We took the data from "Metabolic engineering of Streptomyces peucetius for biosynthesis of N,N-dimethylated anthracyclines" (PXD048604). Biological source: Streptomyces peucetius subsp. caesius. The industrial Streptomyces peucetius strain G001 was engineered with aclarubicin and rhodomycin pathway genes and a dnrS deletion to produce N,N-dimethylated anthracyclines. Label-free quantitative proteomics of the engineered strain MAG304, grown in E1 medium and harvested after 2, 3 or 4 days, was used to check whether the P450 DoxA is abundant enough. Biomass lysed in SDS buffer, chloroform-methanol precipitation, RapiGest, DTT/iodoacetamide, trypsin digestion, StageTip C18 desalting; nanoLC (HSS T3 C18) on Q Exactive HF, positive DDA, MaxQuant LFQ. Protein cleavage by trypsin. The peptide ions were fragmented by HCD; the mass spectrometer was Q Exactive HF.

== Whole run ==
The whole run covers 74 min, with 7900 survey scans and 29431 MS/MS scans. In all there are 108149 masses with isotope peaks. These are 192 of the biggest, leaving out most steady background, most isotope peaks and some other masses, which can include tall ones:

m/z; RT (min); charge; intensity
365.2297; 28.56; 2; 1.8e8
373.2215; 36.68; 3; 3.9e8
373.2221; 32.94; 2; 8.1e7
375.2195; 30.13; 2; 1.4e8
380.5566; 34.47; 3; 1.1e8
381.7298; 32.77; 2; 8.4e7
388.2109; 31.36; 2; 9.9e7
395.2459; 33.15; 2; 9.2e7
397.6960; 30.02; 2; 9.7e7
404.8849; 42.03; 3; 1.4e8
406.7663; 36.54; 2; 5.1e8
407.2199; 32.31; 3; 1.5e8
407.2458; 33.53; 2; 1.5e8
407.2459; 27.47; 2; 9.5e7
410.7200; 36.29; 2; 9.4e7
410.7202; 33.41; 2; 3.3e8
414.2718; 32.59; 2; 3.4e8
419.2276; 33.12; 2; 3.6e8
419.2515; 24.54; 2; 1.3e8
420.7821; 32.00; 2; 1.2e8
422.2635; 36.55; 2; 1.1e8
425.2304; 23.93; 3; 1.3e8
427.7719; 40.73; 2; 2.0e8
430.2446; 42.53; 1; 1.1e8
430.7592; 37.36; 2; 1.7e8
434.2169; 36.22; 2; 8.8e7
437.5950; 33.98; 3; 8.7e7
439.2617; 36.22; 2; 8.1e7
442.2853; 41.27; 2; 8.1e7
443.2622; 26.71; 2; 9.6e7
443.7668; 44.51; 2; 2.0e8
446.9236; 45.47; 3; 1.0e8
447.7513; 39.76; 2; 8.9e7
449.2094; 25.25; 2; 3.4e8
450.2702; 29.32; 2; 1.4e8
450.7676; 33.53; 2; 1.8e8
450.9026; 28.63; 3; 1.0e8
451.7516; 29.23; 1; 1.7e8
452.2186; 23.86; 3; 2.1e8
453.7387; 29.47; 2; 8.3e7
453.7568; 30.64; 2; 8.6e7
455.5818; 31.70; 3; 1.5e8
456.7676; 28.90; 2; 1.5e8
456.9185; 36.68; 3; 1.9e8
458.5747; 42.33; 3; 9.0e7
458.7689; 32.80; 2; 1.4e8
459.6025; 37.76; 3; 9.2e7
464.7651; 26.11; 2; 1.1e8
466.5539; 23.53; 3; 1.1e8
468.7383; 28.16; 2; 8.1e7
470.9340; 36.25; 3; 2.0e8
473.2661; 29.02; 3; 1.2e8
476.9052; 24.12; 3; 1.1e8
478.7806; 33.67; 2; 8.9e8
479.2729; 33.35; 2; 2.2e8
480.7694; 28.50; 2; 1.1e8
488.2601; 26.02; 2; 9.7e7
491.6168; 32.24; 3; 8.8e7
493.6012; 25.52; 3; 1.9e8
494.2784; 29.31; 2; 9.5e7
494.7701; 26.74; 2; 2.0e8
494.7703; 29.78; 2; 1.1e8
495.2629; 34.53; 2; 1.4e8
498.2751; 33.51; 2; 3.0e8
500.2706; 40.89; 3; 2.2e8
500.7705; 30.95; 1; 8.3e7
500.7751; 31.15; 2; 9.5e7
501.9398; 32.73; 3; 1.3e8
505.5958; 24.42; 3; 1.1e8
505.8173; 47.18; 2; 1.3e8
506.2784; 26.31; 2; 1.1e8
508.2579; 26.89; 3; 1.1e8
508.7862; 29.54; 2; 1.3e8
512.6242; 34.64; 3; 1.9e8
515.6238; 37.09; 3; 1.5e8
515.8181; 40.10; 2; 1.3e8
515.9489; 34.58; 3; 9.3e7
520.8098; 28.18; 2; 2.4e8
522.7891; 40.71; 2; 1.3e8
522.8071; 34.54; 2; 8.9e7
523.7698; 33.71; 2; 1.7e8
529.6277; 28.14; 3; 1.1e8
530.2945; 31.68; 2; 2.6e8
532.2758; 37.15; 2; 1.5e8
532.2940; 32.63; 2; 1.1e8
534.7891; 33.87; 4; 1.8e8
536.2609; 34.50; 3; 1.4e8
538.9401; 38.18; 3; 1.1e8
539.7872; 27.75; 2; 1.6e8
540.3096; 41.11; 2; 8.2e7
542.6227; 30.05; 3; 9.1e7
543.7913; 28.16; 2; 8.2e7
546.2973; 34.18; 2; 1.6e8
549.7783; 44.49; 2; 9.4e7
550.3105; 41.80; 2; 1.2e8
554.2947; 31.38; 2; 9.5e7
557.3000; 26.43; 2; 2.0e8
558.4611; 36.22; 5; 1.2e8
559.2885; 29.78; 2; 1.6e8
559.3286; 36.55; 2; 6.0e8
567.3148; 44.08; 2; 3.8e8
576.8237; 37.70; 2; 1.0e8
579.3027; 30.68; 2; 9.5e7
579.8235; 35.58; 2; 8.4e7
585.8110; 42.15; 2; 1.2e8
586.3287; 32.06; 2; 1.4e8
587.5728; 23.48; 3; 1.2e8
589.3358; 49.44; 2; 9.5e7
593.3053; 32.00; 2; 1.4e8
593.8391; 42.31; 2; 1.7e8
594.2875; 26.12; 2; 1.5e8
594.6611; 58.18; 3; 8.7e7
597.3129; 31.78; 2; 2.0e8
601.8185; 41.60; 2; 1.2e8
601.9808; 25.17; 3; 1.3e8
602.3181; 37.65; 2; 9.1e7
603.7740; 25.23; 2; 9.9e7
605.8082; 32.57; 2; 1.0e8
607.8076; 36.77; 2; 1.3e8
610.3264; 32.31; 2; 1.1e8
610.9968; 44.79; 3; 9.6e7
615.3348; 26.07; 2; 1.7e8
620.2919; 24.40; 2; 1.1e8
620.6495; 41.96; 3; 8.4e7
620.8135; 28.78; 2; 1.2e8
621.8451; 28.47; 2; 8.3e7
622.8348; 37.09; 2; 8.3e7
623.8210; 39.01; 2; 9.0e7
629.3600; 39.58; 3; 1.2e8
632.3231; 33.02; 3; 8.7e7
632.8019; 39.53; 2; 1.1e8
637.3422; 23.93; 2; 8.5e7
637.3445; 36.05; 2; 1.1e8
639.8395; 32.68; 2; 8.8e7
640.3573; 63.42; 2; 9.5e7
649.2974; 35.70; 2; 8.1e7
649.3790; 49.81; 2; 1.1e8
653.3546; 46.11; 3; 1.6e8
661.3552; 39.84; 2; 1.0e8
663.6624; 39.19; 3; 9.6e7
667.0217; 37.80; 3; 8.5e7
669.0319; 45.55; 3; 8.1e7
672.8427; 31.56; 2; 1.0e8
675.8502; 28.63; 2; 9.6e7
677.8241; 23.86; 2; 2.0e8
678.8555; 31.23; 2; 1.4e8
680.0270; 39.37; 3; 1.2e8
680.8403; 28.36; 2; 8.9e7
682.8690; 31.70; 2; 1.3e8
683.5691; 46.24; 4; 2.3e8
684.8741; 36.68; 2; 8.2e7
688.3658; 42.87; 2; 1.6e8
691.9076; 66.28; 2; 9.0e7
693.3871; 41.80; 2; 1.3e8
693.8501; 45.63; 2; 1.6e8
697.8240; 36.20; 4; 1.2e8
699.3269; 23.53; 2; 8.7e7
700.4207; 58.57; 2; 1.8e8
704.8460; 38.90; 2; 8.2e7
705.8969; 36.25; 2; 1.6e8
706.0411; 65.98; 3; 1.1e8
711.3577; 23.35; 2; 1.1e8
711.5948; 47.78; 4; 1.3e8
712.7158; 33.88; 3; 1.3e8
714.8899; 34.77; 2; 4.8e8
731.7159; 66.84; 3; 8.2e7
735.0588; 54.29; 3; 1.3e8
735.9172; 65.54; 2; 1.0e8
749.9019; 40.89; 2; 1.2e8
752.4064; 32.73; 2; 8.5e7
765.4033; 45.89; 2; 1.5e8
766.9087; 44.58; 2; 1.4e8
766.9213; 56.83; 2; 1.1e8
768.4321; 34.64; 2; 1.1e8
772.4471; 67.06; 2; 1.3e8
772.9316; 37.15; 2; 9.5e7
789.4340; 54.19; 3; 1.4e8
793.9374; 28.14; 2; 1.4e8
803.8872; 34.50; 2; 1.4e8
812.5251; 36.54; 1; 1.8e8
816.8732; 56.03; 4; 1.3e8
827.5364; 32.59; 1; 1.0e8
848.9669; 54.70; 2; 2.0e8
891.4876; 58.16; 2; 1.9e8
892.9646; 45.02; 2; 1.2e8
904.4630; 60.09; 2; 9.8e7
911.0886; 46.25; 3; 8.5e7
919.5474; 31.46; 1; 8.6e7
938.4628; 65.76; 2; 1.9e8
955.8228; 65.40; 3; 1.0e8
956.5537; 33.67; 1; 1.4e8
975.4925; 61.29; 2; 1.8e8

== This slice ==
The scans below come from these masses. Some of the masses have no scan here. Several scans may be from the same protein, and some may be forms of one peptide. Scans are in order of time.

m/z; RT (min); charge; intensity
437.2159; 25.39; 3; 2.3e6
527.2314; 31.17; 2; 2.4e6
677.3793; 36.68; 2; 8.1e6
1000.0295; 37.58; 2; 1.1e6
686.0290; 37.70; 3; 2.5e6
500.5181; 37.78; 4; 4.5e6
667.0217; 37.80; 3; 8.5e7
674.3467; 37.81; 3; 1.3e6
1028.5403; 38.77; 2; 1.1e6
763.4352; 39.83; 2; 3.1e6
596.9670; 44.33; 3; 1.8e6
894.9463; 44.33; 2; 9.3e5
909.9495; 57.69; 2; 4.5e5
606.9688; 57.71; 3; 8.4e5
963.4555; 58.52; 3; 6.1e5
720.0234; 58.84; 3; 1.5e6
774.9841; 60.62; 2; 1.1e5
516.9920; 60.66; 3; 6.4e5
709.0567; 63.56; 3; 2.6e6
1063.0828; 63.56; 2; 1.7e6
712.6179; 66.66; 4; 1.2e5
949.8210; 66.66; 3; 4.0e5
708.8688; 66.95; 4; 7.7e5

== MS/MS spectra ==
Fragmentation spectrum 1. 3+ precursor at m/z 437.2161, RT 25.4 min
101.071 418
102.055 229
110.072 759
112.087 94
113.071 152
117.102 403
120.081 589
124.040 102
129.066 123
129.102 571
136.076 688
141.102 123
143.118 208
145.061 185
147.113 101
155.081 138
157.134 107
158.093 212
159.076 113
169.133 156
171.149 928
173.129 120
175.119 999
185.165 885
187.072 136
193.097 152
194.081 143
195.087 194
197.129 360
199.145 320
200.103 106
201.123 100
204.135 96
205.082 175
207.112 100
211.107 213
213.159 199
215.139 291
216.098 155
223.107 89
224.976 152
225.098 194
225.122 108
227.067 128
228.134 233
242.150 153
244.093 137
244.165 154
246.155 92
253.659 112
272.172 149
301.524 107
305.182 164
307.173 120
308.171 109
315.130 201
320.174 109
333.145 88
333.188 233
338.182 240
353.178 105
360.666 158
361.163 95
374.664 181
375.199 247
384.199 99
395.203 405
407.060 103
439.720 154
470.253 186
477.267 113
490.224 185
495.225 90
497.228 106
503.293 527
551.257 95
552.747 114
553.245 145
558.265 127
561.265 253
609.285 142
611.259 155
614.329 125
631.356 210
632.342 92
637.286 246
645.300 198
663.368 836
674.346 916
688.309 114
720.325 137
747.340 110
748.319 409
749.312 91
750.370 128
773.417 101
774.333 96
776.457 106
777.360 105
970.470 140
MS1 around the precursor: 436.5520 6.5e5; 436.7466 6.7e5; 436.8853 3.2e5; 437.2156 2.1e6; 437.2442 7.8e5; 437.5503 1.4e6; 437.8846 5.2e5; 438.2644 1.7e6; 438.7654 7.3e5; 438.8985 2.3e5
What it could be:
- LSHPVESYGYR at M+2	good
Protein: Ribonuclease Z (rnz, A0ABY6I506)
Fragment matches: {"102.06": "immonium E", "110.07": "immonium H", "112.09": "immonium R-17", "136.08": "immonium Y", "158.09": "y1-17", "173.13": "a2", "175.12": "y1", "201.12": "b2", "320.17": "b3-18", "338.18": "b3", "395.20": "y3", "558.27": "y4", "645.30": "y5", "750.37": "b7", "774.33": "y6", "970.47": "b9"}

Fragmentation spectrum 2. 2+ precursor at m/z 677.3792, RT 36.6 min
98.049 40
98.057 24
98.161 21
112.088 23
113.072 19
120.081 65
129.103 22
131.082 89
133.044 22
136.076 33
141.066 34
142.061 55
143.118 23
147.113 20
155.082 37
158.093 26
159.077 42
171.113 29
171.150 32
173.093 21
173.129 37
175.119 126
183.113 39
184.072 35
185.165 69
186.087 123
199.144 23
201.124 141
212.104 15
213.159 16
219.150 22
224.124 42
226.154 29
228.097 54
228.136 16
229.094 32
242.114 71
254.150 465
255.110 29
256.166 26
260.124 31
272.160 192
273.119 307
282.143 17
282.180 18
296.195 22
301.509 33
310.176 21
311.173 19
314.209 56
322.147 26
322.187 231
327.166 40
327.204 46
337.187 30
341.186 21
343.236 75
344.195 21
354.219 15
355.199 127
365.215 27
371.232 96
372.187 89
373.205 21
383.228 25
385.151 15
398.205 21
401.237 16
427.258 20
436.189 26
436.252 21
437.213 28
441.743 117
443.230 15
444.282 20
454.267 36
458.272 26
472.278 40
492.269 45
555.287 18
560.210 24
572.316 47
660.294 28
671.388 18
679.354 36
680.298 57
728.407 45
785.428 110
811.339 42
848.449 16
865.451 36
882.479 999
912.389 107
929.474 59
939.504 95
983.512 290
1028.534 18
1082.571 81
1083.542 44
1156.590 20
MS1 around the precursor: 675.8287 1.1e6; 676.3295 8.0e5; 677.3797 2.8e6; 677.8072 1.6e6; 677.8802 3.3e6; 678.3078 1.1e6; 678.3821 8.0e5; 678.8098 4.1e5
What it could be:
- ASLVTPGGVNSPVR	firm
Protein: Glutamate-1-semialdehyde 2,1-aminomutase (hemL, A0ABY6IBV6)
Fragment matches: {"112.09": "immonium R-17", "131.08": "a2", "141.07": "b2-18", "155.08": "internal PG", "158.09": "y1-17", "159.08": "b2", "173.13": "internal SL-28", "175.12": "y1", "183.11": "internal SL-18", "185.17": "internal LV-28", "201.12": "internal SL", "212.10": "internal PGG", "213.16": "internal LV", "254.15": "b3-18", "272.16": "b3", "296.20": "internal LVT-18", "311.17": "internal PGGV", "314.21": "internal LVT", "343.24": "a4", "354.22": "y3-17", "355.20": "internal VTPG", "371.23": "b4", "398.21": "internal VNSP", "441.74": "y9^2", "444.28": "a5", "454.27": "b5-18", "458.27": "y4", "472.28": "b5", "492.27": "y10^2", "555.29": "y5-17", "572.32": "y5", "671.39": "y6", "728.41": "y7", "785.43": "y8", "865.45": "y9-17", "882.48": "y9", "983.51": "b11"}

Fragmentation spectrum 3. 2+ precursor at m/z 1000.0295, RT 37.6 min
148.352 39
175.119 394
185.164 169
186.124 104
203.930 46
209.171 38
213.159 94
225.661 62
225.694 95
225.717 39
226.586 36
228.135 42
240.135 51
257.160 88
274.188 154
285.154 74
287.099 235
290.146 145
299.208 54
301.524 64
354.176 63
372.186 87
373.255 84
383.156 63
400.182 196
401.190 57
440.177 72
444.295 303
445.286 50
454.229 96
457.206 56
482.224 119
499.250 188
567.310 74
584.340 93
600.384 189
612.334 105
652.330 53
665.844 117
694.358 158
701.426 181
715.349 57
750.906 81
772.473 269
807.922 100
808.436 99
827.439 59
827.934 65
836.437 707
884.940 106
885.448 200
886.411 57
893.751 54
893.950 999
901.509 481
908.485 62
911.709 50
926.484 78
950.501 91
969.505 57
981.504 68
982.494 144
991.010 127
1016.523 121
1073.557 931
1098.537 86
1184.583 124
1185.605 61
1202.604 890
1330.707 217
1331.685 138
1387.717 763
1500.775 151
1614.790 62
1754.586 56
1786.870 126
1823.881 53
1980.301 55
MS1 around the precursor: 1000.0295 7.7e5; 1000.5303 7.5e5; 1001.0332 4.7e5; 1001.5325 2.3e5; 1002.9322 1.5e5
What it could be:
- VLDGNLGKEGDEATGVAVVR	firm
Fragment matches: {"175.12": "y1", "185.16": "a2", "186.12": "internal GK", "213.16": "b2", "228.14": "internal NL", "257.16": "y2-17", "274.19": "y2", "285.15": "internal GNL", "287.10": "internal DGN", "299.21": "internal LGK", "372.19": "internal GKEG", "373.26": "y3", "400.18": "internal LDGN", "444.30": "y4", "482.22": "b5-17", "499.25": "b5", "584.34": "a6", "600.38": "y6", "612.33": "b6", "652.33": "b7-17", "665.84": "y13^2", "694.36": "y14^2", "701.43": "y7", "750.91": "y15^2", "772.47": "y8", "807.92": "y16^2", "827.44": "y17-18^2", "827.93": "y17-17^2", "836.44": "y17^2", "884.94": "y18-18^2", "885.45": "y18-17^2", "893.95": "y18^2", "901.51": "y9", "908.49": "b9-18", "926.48": "b9", "950.50": "y19^2", "991.01": "prec-18^2", "1016.52": "y10", "1073.56": "y11", "1098.54": "b11", "1184.58": "y12-18", "1202.60": "y12", "1330.71": "y13", "1387.72": "y14", "1500.78": "y15", "1786.87": "y18"}

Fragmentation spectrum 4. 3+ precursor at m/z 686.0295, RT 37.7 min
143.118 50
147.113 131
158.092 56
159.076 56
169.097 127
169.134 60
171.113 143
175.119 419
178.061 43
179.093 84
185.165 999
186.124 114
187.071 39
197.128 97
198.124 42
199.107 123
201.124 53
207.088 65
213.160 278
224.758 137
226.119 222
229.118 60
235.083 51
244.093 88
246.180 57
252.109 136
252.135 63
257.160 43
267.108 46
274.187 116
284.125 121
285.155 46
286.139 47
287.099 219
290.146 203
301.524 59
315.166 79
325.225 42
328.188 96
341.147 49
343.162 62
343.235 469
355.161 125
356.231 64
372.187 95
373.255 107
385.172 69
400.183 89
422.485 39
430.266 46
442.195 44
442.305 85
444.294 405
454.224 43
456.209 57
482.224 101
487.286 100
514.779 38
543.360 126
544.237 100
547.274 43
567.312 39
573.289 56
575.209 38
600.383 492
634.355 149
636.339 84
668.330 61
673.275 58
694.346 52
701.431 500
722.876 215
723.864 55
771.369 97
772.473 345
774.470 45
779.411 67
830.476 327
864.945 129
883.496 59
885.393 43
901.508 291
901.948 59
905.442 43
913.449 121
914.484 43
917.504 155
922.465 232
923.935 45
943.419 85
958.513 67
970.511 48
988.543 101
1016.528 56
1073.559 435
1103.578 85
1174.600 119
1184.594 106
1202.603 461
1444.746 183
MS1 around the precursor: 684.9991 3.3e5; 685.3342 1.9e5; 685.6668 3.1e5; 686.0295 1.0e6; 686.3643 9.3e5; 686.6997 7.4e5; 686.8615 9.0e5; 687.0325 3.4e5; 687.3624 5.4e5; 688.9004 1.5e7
Compared with scan 3, the neutral mass is about 57.02 Da heavier. The peaks in common include scan 3's y4, y6, y7, y8, y9, y10, y11 and y12. Moved by the same mass, divided by the ion's charge: scan 3's y14 to 1444.75, y14^2 to 722.88, y15^2 to 779.41, y17^2 to 864.95, y18^2 to 922.47.
What it could be:
- VLDGNLGK[+57.0215]EGDEATGVAVVR	fair
Fragment matches: {"143.12": "internal LG-28", "158.09": "y1-17", "159.08": "internal TG", "171.11": "internal LG", "175.12": "y1", "185.17": "a2", "187.07": "internal EG", "201.12": "internal LD-28", "213.16": "b2", "229.12": "internal LD", "257.16": "y2-17", "274.19": "y2", "285.16": "internal GNL", "286.14": "internal LDG", "287.10": "internal DGN", "315.17": "internal K[+57.0215]E", "328.19": "b3", "356.23": "y3-17", "372.19": "internal GK[+57.0215]E", "373.26": "y3", "400.18": "internal LDGN", "444.29": "y4", "482.22": "b5-17", "543.36": "y5", "600.38": "y6", "701.43": "y7", "722.88": "y14^2", "772.47": "y8", "779.41": "y15^2", "864.95": "y17^2", "883.50": "y9-18", "901.51": "y9", "913.45": "y18-18^2", "922.47": "y18^2", "1016.53": "y10", "1073.56": "y11", "1184.59": "y12-18", "1202.60": "y12", "1444.75": "y14"}

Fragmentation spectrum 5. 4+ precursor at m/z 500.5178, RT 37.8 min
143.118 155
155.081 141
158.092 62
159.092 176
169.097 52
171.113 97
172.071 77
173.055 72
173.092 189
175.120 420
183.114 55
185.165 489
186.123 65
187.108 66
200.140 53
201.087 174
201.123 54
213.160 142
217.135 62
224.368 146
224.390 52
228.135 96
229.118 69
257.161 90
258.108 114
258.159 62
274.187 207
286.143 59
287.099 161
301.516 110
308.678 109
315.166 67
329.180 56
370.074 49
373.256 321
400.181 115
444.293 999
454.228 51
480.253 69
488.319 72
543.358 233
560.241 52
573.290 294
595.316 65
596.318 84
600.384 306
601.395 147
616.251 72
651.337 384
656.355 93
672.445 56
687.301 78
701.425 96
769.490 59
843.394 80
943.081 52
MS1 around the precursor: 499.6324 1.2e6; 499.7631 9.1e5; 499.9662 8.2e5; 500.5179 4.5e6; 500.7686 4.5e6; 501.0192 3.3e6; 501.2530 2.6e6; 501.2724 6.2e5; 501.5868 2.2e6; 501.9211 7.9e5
Same neutral mass as scan 3, in a different charge state and at about the same time. Shared peaks include scan 3's b2, y1, y2, y3, y4, y6 and y7.
What it could be:
- VLDGNLGKEGDEATGVAVVR	good
Fragment matches: {"143.12": "internal LG-28", "155.08": "internal AT-18", "158.09": "y1-17", "171.11": "internal LG", "172.07": "internal GN", "173.06": "internal DG", "173.09": "internal AT", "175.12": "y1", "185.17": "a2", "186.12": "internal GK", "200.14": "internal NL-28", "201.09": "internal EA", "201.12": "internal LD-28", "213.16": "b2", "228.14": "internal NL", "229.12": "internal LD", "257.16": "y2-17", "274.19": "y2", "287.10": "internal DGN", "315.17": "internal GKE", "329.18": "internal ATGV", "373.26": "y3", "400.18": "internal LDGN", "444.29": "y4", "543.36": "y5", "600.38": "y6", "701.43": "y7"}

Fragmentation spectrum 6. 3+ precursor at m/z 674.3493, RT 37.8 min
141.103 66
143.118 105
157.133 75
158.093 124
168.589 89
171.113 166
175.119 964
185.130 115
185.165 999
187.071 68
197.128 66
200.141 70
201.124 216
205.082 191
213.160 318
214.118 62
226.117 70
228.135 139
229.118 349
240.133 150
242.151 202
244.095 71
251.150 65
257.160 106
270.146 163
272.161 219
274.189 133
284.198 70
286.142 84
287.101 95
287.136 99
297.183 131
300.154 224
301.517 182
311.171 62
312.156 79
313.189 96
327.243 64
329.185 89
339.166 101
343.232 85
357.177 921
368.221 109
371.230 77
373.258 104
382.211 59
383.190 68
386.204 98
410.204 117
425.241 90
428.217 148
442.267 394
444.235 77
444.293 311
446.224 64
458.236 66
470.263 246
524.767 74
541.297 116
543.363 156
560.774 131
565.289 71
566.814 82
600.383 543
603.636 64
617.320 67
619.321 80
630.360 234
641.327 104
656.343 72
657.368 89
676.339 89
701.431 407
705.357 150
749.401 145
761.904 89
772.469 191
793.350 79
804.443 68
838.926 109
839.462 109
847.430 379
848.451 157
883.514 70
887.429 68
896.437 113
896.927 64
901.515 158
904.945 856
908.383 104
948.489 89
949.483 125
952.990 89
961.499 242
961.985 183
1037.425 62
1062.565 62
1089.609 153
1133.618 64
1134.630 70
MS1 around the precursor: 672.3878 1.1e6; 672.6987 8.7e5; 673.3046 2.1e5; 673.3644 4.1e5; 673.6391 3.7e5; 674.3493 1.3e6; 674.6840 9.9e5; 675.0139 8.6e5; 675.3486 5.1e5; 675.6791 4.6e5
Relative to scan 3, this peptide measures about 21.98 Da heavier. The peaks in common include scan 3's y1, y2, y3, y4, y6, y7, y8 and y9. Shifted by that mass, divided by the ion's charge: scan 3's y14^2 to 705.36, y15^2 to 761.90, y17^2 to 847.43, y18^2 to 904.95, y19^2 to 961.50.
What it could be:
- VLDGNLGKEGDEATGVAVVR plus a sodium ion in place of a proton (+21.982 Da), site not determined	good
Fragment matches: {"143.12": "internal LG-28", "158.09": "y1-17", "171.11": "internal LG", "175.12": "y1", "185.17": "a2", "200.14": "internal NL-28", "201.12": "internal LD-28", "213.16": "b2", "228.14": "internal NL", "229.12": "internal LD", "257.16": "y2-17", "274.19": "y2", "286.14": "internal LDG", "287.10": "internal DGN", "329.19": "internal ATGV", "373.26": "y3", "444.29": "y4", "543.36": "y5", "560.77": "b11^2", "565.29": "y17^3", "600.38": "y6", "603.64": "y18^3", "641.33": "y19^3", "701.43": "y7", "705.36": "y14^2", "761.90": "y15^2", "772.47": "y8", "838.93": "y17-17^2", "847.43": "y17^2", "883.51": "y9-18", "896.44": "y18-17^2", "901.52": "y9", "904.95": "y18^2", "948.49": "b9", "961.50": "y19^2"}

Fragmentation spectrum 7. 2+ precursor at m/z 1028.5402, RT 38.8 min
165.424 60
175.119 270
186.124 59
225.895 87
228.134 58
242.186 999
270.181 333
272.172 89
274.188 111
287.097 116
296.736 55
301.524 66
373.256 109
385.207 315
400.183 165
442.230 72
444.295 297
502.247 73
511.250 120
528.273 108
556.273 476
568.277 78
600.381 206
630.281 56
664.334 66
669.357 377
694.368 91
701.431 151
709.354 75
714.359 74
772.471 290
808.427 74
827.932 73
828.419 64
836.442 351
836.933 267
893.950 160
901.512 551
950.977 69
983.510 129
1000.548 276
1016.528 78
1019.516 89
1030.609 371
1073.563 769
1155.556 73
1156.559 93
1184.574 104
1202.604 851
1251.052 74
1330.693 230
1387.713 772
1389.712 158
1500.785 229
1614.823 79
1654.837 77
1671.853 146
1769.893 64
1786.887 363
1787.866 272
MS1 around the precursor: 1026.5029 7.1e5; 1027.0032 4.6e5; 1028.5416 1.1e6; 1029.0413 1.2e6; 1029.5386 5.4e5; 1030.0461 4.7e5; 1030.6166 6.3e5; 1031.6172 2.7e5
Against scan 3, this peptide measures about 57.02 Da heavier. The peaks in common include scan 3's y12, y13, y14, y14^2, y15, y17^2, y18 and y18^2. Shifted by that mass: scan 3's b2 to 270.18, b5 to 556.27, b6 to 669.36, b9 to 983.51, b11 to 1155.56.
What it could be:
- [+57.0215]-VLDGNLGKEGDEATGVAVVR	fair
Fragment matches: {"175.12": "y1", "186.12": "internal GK", "228.13": "internal NL", "242.19": "a2", "270.18": "b2", "274.19": "y2", "287.10": "internal DGN", "373.26": "y3", "385.21": "b3", "400.18": "internal LDGN", "442.23": "b4", "444.30": "y4", "528.27": "y11-18^2", "556.27": "b5", "600.38": "y6", "669.36": "b6", "694.37": "y14^2", "701.43": "y7", "709.35": "b7-17", "772.47": "y8", "827.93": "y17-17^2", "836.44": "y17^2", "893.95": "y18^2", "901.51": "y9", "983.51": "b9", "1016.53": "y10", "1019.52": "prec-18^2", "1073.56": "y11", "1155.56": "b11", "1156.56": "b11 13C", "1184.57": "y12-18", "1202.60": "y12", "1330.69": "y13", "1387.71": "y14", "1500.79": "y15", "1614.82": "y16", "1654.84": "y17-17", "1671.85": "y17", "1769.89": "y18-17", "1786.89": "y18"}

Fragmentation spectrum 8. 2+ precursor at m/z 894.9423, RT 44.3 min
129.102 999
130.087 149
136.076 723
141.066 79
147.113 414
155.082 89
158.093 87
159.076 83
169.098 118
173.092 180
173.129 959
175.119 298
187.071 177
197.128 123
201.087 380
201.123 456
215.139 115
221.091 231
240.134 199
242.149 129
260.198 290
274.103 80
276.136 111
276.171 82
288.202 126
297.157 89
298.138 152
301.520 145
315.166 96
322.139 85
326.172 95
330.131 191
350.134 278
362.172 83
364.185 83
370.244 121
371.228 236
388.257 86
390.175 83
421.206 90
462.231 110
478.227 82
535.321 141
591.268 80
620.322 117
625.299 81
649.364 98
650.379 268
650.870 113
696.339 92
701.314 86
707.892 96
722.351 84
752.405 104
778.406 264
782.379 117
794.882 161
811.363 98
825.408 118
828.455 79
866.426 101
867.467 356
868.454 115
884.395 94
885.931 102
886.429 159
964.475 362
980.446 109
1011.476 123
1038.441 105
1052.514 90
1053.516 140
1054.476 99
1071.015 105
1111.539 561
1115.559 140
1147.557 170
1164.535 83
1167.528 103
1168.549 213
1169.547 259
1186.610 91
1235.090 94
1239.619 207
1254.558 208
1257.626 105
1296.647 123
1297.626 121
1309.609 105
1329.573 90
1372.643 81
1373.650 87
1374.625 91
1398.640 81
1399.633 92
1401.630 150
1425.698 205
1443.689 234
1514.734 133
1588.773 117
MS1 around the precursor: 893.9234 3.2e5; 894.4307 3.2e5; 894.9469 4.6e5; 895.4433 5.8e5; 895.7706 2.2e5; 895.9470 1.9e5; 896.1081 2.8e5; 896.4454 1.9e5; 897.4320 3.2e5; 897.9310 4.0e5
What it could be:
- SIYGEKFADENFQIK	good
- SIYGEKFADENFQLK	speculative
Protein: Peptidyl-prolyl cis-trans isomerase (OGH68_29375, A0ABY6IDU0)
Fragment matches for the leading candidate: {"129.10": "y1-18", "130.09": "y1-17", "136.08": "immonium Y", "147.11": "y1", "173.13": "a2", "201.12": "b2", "260.20": "y2", "297.16": "internal GEK-18", "315.17": "internal GEK", "350.13": "internal YGE", "364.19": "b3", "370.24": "y3-18", "371.23": "y3-17", "388.26": "y3", "390.18": "internal NFQ", "421.21": "b4", "462.23": "internal GEKF", "478.23": "internal YGEK", "535.32": "y4", "620.32": "y10^2", "649.36": "y5", "701.31": "b12^2", "778.41": "y6", "794.88": "y13^2", "825.41": "b7", "885.93": "prec-18^2", "886.43": "prec-17^2", "964.48": "y8", "1011.48": "b9", "1111.54": "y9", "1239.62": "y10", "1254.56": "b11", "1401.63": "b12", "1425.70": "y12", "1588.77": "y13"}
Probably co-isolated: AEELTPAESELAADAAGTEGEERPIK (3+, m/z 895.44): b2 201.09, b3 330.13, y7 828.46, y11 1186.61, y15 1514.73

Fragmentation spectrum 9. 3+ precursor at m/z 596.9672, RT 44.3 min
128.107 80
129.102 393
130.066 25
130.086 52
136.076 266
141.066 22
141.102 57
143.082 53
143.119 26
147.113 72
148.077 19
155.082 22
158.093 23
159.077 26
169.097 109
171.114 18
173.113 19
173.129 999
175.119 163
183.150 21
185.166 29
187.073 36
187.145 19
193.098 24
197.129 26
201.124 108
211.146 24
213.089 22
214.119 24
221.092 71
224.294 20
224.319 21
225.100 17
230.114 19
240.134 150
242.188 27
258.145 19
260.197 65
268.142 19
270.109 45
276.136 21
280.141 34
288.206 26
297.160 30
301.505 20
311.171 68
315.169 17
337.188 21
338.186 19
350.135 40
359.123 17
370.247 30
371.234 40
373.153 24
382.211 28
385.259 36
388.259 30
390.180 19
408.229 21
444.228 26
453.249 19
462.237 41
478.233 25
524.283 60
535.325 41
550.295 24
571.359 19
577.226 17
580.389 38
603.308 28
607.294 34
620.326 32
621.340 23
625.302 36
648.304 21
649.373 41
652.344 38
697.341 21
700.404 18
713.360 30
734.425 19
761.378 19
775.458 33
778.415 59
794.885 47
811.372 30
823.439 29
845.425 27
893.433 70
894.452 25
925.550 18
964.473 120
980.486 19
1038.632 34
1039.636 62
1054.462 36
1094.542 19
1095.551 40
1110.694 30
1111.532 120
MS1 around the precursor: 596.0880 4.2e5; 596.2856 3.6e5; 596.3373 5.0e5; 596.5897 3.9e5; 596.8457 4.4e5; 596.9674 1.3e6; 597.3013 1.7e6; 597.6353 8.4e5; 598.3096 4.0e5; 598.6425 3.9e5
The same neutral mass as scan 8, at another charge and at about the same time. Recurring here: scan 8's y3, y4, y5, y6, y8, y9, y10^2 and y13^2.
What it could be:
- SIYGEKFADENFQIK	good
- SIYGEKFADENFQLK	speculative
Protein: Peptidyl-prolyl cis-trans isomerase (OGH68_29375, A0ABY6IDU0)
Fragment matches for the leading candidate: {"129.10": "y1-18", "130.09": "y1-17", "136.08": "immonium Y", "147.11": "y1", "159.08": "internal GE-28", "173.13": "a2", "187.07": "internal GE", "193.10": "internal YG-28", "201.12": "b2", "221.09": "internal YG", "240.13": "internal EK-18", "242.19": "y2-18", "258.15": "internal EK", "260.20": "y2", "276.14": "internal FQ", "315.17": "internal GEK", "350.14": "internal YGE", "359.12": "internal DEN", "370.25": "y3-18", "371.23": "y3-17", "388.26": "y3", "390.18": "internal NFQ", "462.24": "internal GEKF", "478.23": "internal YGEK", "535.33": "y4", "620.33": "y10^2", "649.37": "y5", "713.36": "y12^2", "761.38": "y6-17", "778.42": "y6", "794.89": "y13^2", "893.43": "y7", "964.47": "y8", "1111.53": "y9"}
Probably co-isolated: AAAPAPAAAAAPAAAQAPKLEVSPLR (4+, m/z 596.09): b2 143.08, y1 175.12, b3 214.12, y2 288.21, b4 311.17, b5 382.21, y3 385.26, b7 550.30, y5 571.36, b8 621.34, y6 700.40, y9 1038.63

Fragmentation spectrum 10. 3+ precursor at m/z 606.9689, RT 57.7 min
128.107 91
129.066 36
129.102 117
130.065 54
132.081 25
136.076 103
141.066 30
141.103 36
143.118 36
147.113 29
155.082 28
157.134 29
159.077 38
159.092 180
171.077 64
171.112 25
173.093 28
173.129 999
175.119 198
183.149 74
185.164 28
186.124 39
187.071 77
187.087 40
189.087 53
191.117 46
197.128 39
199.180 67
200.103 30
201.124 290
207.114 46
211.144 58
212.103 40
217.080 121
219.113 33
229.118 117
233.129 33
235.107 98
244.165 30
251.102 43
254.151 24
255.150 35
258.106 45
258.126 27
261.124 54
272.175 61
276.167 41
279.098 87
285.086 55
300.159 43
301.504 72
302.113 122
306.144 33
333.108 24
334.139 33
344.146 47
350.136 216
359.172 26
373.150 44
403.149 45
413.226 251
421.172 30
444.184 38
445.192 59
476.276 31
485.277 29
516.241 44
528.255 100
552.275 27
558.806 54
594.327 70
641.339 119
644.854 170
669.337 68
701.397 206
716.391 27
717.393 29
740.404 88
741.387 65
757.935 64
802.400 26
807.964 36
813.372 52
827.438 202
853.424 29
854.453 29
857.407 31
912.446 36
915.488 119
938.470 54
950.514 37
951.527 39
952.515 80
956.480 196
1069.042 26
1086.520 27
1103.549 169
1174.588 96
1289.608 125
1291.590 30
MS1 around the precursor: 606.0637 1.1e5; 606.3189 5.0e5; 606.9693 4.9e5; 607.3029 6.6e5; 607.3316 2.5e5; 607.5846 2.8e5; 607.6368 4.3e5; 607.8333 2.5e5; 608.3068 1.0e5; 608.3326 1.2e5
What it could be:
- TVTDIDAFESVLDHTR	firm
Fragment matches: {"173.13": "a2", "175.12": "y1", "201.12": "b2", "207.11": "y3^2", "276.17": "y2", "334.14": "internal DAF", "344.15": "internal DID", "413.23": "y3", "445.19": "internal TDID", "528.26": "y4", "552.28": "y9^2", "641.34": "y5", "740.40": "y6", "827.44": "y7", "938.47": "y8-18", "956.48": "y8", "1086.52": "y9-17", "1103.55": "y9", "1174.59": "y10", "1289.61": "y11"}

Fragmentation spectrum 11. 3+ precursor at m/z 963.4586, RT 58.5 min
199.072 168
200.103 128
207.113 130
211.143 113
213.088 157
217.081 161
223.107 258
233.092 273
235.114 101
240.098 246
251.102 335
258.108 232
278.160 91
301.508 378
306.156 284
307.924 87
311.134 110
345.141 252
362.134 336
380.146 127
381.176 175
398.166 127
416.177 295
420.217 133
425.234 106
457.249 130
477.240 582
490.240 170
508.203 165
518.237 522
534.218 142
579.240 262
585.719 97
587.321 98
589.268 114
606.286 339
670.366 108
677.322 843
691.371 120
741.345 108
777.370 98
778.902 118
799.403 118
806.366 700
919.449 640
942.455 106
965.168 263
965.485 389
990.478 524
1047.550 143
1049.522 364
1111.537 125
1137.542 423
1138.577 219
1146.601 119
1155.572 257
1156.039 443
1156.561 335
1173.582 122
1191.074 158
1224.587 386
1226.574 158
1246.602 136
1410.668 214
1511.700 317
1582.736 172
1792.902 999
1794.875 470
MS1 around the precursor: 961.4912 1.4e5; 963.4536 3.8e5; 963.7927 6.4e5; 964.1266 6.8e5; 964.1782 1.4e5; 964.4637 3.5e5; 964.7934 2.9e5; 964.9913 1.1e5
What it could be:
- YSEQAPDPAHPLATWSFALEAEGSGTR	firm
Fragment matches: {"199.07": "internal SE-18", "200.10": "internal QA", "211.14": "internal PL", "213.09": "internal PD", "217.08": "internal SE", "223.11": "a2", "233.09": "b2-18", "240.10": "internal EQ-18", "251.10": "b2", "258.11": "internal EQ", "306.16": "internal PAH", "345.14": "internal SEQ", "362.13": "b3-18", "380.15": "b3", "381.18": "internal APDP", "416.18": "internal SEQA", "420.22": "y4", "477.24": "y5", "508.20": "b4", "518.24": "internal PDPAH", "579.24": "b5", "589.27": "y6-17", "606.29": "y6", "677.32": "y7", "806.37": "y8", "919.45": "y9", "965.49": "y18^2", "990.48": "y10", "1049.52": "y20^2", "1137.54": "y11", "1155.57": "y22^2", "1191.07": "y23^2", "1224.59": "y12", "1226.57": "b23-17^2", "1246.60": "y24-17^2", "1410.67": "y13", "1511.70": "y14", "1582.74": "y15", "1792.90": "y17"}

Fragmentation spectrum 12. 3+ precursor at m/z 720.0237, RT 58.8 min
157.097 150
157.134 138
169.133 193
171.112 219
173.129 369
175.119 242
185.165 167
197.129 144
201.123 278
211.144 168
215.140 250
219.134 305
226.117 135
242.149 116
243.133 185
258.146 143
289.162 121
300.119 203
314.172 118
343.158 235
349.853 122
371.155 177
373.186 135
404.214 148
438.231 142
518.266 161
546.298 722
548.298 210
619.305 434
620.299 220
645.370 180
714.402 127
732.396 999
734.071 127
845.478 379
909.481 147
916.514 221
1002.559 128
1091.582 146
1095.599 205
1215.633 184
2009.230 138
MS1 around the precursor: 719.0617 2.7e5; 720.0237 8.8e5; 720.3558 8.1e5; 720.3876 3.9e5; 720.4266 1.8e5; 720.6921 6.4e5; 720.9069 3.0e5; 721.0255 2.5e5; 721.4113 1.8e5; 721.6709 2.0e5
What it could be: unassigned

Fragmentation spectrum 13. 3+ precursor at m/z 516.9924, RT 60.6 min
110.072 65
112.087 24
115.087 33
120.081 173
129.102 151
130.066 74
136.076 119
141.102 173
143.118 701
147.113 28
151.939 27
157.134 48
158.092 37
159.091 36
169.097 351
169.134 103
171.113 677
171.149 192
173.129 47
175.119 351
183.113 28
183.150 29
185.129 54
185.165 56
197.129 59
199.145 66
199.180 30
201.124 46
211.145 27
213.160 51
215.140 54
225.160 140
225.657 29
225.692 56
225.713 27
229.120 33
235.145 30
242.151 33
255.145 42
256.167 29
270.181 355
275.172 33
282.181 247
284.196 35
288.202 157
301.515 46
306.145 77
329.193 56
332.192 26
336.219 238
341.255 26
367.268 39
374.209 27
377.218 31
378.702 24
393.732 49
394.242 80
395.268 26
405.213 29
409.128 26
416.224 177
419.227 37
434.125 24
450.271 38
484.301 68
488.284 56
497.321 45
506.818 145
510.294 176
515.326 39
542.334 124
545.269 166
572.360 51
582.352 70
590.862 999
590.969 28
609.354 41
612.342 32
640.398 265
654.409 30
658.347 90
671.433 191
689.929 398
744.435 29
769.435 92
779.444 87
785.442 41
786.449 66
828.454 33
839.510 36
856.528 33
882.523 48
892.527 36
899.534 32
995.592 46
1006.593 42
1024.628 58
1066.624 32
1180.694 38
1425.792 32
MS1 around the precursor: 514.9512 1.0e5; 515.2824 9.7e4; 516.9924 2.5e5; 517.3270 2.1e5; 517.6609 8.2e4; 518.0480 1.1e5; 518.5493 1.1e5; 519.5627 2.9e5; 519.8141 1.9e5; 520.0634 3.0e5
What it could be:
- AVVVPALLDVAGLRR	firm
Fragment matches: {"112.09": "immonium R-17", "141.10": "internal PA-28", "143.12": "a2", "157.13": "internal AL-28", "158.09": "y1-17", "169.10": "internal PA", "169.13": "internal VP-28", "171.11": "b2", "171.15": "internal VV-28", "175.12": "y1", "185.13": "internal AL", "197.13": "internal VP", "199.15": "internal VV", "201.12": "internal LD-28", "229.12": "internal LD", "242.15": "internal AGL", "270.18": "b3", "282.18": "internal PAL", "336.22": "y6^2", "393.73": "y7^2", "395.27": "internal VVVP", "450.27": "y8^2", "484.30": "y4-17", "506.82": "y9^2", "510.29": "internal PALLD", "542.33": "y10^2", "572.36": "y5", "582.35": "y11-17^2", "590.86": "y11^2", "640.40": "y12^2", "654.41": "y6-17", "671.43": "y6", "689.93": "y13^2", "769.44": "y7-17", "786.45": "y7", "882.52": "y8-17", "899.53": "y8", "995.59": "y9-17", "1066.62": "y10-17"}

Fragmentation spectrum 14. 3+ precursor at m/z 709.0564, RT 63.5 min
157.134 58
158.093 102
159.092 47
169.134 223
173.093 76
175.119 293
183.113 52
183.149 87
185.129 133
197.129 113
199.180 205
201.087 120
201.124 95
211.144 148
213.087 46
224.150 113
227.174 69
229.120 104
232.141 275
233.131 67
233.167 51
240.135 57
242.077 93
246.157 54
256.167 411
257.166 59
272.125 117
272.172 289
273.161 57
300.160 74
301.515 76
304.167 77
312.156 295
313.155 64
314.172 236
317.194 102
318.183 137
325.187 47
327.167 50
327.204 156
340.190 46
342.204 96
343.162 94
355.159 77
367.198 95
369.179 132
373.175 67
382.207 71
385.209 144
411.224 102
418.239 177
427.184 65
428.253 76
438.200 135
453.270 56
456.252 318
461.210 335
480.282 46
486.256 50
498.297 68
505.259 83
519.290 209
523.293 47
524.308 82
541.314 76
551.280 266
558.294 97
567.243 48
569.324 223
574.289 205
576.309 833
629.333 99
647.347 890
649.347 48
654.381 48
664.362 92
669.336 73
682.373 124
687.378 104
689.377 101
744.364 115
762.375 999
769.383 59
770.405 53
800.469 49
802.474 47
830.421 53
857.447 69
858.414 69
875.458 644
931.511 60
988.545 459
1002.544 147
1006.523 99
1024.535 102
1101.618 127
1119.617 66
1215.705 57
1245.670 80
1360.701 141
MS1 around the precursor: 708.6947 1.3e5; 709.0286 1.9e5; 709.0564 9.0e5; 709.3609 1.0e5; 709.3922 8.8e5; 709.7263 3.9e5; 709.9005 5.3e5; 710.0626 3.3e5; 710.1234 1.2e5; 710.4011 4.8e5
What it could be:
- AALAELPVDGSIILDAGTTAAR	firm
Fragment matches: {"157.13": "internal AL-28", "158.09": "y1-17", "169.13": "internal PV-28", "173.09": "internal TA", "175.12": "y1", "183.11": "internal SI-18", "183.15": "internal LP-28", "185.13": "internal AL", "197.13": "internal PV", "199.18": "internal II-28", "201.09": "internal AE", "201.12": "internal SI", "211.14": "internal LP", "227.17": "internal II", "229.12": "internal LD", "246.16": "y2", "256.17": "b3", "272.13": "internal VDG", "312.16": "internal PVD", "314.17": "internal LAE", "317.19": "y3", "327.20": "b4", "342.20": "internal ILD", "369.18": "internal PVDG", "373.18": "y8-17^2", "385.21": "internal ALAE", "411.22": "internal AELP", "418.24": "y4", "428.25": "a5", "456.25": "b5", "486.26": "y10-17^2", "519.29": "y5", "558.29": "y6-18", "569.32": "b6", "576.31": "y6", "629.33": "y7-18", "647.35": "y7", "744.36": "y8-18", "762.38": "y8", "770.41": "y16-17^2", "857.45": "y9-18", "875.46": "y9", "988.55": "y10", "1006.52": "b11-18", "1024.54": "b11", "1101.62": "y11", "1119.62": "b12-18", "1245.67": "y13", "1360.70": "y14"}

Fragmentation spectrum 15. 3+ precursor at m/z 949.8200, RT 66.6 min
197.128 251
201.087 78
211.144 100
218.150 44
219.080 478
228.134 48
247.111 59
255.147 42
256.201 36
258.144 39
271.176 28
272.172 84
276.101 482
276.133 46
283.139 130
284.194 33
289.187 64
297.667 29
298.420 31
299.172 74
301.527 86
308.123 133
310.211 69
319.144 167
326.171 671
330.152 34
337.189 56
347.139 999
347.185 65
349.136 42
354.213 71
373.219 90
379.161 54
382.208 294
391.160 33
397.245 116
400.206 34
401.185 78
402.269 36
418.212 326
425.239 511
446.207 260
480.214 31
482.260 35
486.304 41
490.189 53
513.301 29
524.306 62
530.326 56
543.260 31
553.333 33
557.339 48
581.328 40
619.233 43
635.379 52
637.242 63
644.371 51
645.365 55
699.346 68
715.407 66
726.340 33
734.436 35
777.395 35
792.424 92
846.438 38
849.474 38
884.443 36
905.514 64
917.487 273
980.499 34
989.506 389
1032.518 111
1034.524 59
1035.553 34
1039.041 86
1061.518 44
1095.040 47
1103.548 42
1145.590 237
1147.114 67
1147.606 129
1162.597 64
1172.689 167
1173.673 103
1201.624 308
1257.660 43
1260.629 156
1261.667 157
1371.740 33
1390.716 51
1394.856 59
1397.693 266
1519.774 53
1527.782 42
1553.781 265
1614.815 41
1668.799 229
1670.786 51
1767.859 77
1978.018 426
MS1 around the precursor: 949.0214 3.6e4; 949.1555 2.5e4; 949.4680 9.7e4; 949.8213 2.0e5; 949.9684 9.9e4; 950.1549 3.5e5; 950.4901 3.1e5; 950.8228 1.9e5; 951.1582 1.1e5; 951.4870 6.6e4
What it could be:
- M[+15.9949]AGAVPVEVPLVDGVHDLDAMASAITPR	firm
Fragment matches: {"197.13": "internal VP", "211.14": "internal PL", "219.08": "b2", "228.13": "internal GAV", "255.15": "y2-17", "272.17": "y2", "276.10": "b3", "283.14": "b4-64", "299.17": "internal AGAV", "310.21": "internal VPL", "319.14": "a4", "326.17": "internal PVE", "347.14": "b4", "373.22": "y3", "382.21": "b5-64", "418.21": "a5", "425.24": "internal VPVE", "446.21": "b5", "482.26": "internal PLVDG", "486.30": "y4", "543.26": "b6", "557.34": "y5", "581.33": "internal PLVDGV", "635.38": "internal PVEVPL", "644.37": "y6", "699.35": "y13^2", "715.41": "y7", "777.40": "y15^2", "846.44": "y8", "884.44": "y17^2", "917.49": "y9", "980.50": "y19-18^2", "989.51": "y19^2", "1032.52": "y10", "1039.04": "y20^2", "1095.04": "y21-17^2", "1103.55": "y21^2", "1145.59": "y11", "1201.62": "y23^2", "1260.63": "y12", "1397.69": "y13", "1553.78": "y15", "1668.80": "y16", "1767.86": "y17", "1978.02": "y19"}
Probably co-isolated: SGYAEEVQELFDQLAAK (2+, m/z 949.47): y2 218.15, y3 289.19, b3 308.12, b4 379.16, y4 402.27, y5 530.33, b6 637.24, y7 792.42, y8 905.51, y12 1390.72, y13 1519.77

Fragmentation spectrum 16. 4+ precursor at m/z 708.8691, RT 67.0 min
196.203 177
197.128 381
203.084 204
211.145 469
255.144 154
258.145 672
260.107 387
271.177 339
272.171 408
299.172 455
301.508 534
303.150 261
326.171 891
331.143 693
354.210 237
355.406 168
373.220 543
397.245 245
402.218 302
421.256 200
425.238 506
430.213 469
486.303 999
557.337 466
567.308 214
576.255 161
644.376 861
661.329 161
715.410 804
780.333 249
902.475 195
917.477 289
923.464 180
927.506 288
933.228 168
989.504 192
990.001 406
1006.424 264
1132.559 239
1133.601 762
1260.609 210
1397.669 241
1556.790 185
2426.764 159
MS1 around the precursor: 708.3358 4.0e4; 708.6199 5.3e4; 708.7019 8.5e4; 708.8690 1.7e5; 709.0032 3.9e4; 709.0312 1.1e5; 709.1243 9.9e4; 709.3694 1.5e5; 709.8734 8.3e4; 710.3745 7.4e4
What it could be:
- MAGAVPVEVPLVDGVHDLDAMASAITPR at M+1	firm
Fragment matches: {"197.13": "internal VP", "203.08": "b2", "211.15": "internal PL", "255.14": "y2-17", "260.11": "b3", "272.17": "y2", "299.17": "internal AGAV", "303.15": "a4", "326.17": "internal PVE", "331.14": "b4", "373.22": "y3", "402.22": "a5", "425.24": "internal VPVE", "430.21": "b5", "486.30": "y4", "557.34": "y5", "644.38": "y6", "715.41": "y7", "917.48": "y9", "989.50": "y19^2", "990.00": "y19^2 13C", "1260.61": "y12", "1397.67": "y13"}

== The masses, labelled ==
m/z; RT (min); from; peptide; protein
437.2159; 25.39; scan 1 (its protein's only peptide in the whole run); LSHPVESYGYR at M+2; rnz (rests on one peptide)
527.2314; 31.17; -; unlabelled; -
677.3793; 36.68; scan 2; ASLVTPGGVNSPVR; hemL
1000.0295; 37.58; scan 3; VLDGNLGKEGDEATGVAVVR; -
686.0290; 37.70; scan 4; VLDGNLGK[+57.0215]EGDEATGVAVVR (uncertain); -
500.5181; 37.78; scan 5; VLDGNLGKEGDEATGVAVVR; -
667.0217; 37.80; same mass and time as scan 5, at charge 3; VLDGNLGKEGDEATGVAVVR; -
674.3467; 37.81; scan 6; VLDGNLGKEGDEATGVAVVR plus a sodium ion in place of a proton (+21.982 Da), site not determined; -
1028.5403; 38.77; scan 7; [+57.0215]-VLDGNLGKEGDEATGVAVVR (uncertain); -
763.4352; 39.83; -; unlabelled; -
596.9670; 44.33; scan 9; SIYGEKFADENFQIK; Peptidyl-prolyl cis-trans isomerase (A0ABY6IDU0)
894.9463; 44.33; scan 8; SIYGEKFADENFQIK; Peptidyl-prolyl cis-trans isomerase (A0ABY6IDU0)
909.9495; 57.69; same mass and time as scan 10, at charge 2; TVTDIDAFESVLDHTR; -
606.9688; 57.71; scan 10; TVTDIDAFESVLDHTR; -
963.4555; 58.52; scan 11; YSEQAPDPAHPLATWSFALEAEGSGTR; -
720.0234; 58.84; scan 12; unlabelled; -
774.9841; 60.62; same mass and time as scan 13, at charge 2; AVVVPALLDVAGLRR; -
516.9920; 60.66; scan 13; AVVVPALLDVAGLRR; -
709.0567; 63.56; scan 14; AALAELPVDGSIILDAGTTAAR; -
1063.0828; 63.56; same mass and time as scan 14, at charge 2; AALAELPVDGSIILDAGTTAAR; -
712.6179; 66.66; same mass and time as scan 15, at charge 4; M[+15.9949]AGAVPVEVPLVDGVHDLDAMASAITPR; -
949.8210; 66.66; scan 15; M[+15.9949]AGAVPVEVPLVDGVHDLDAMASAITPR; -
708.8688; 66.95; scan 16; MAGAVPVEVPLVDGVHDLDAMASAITPR at M+1; -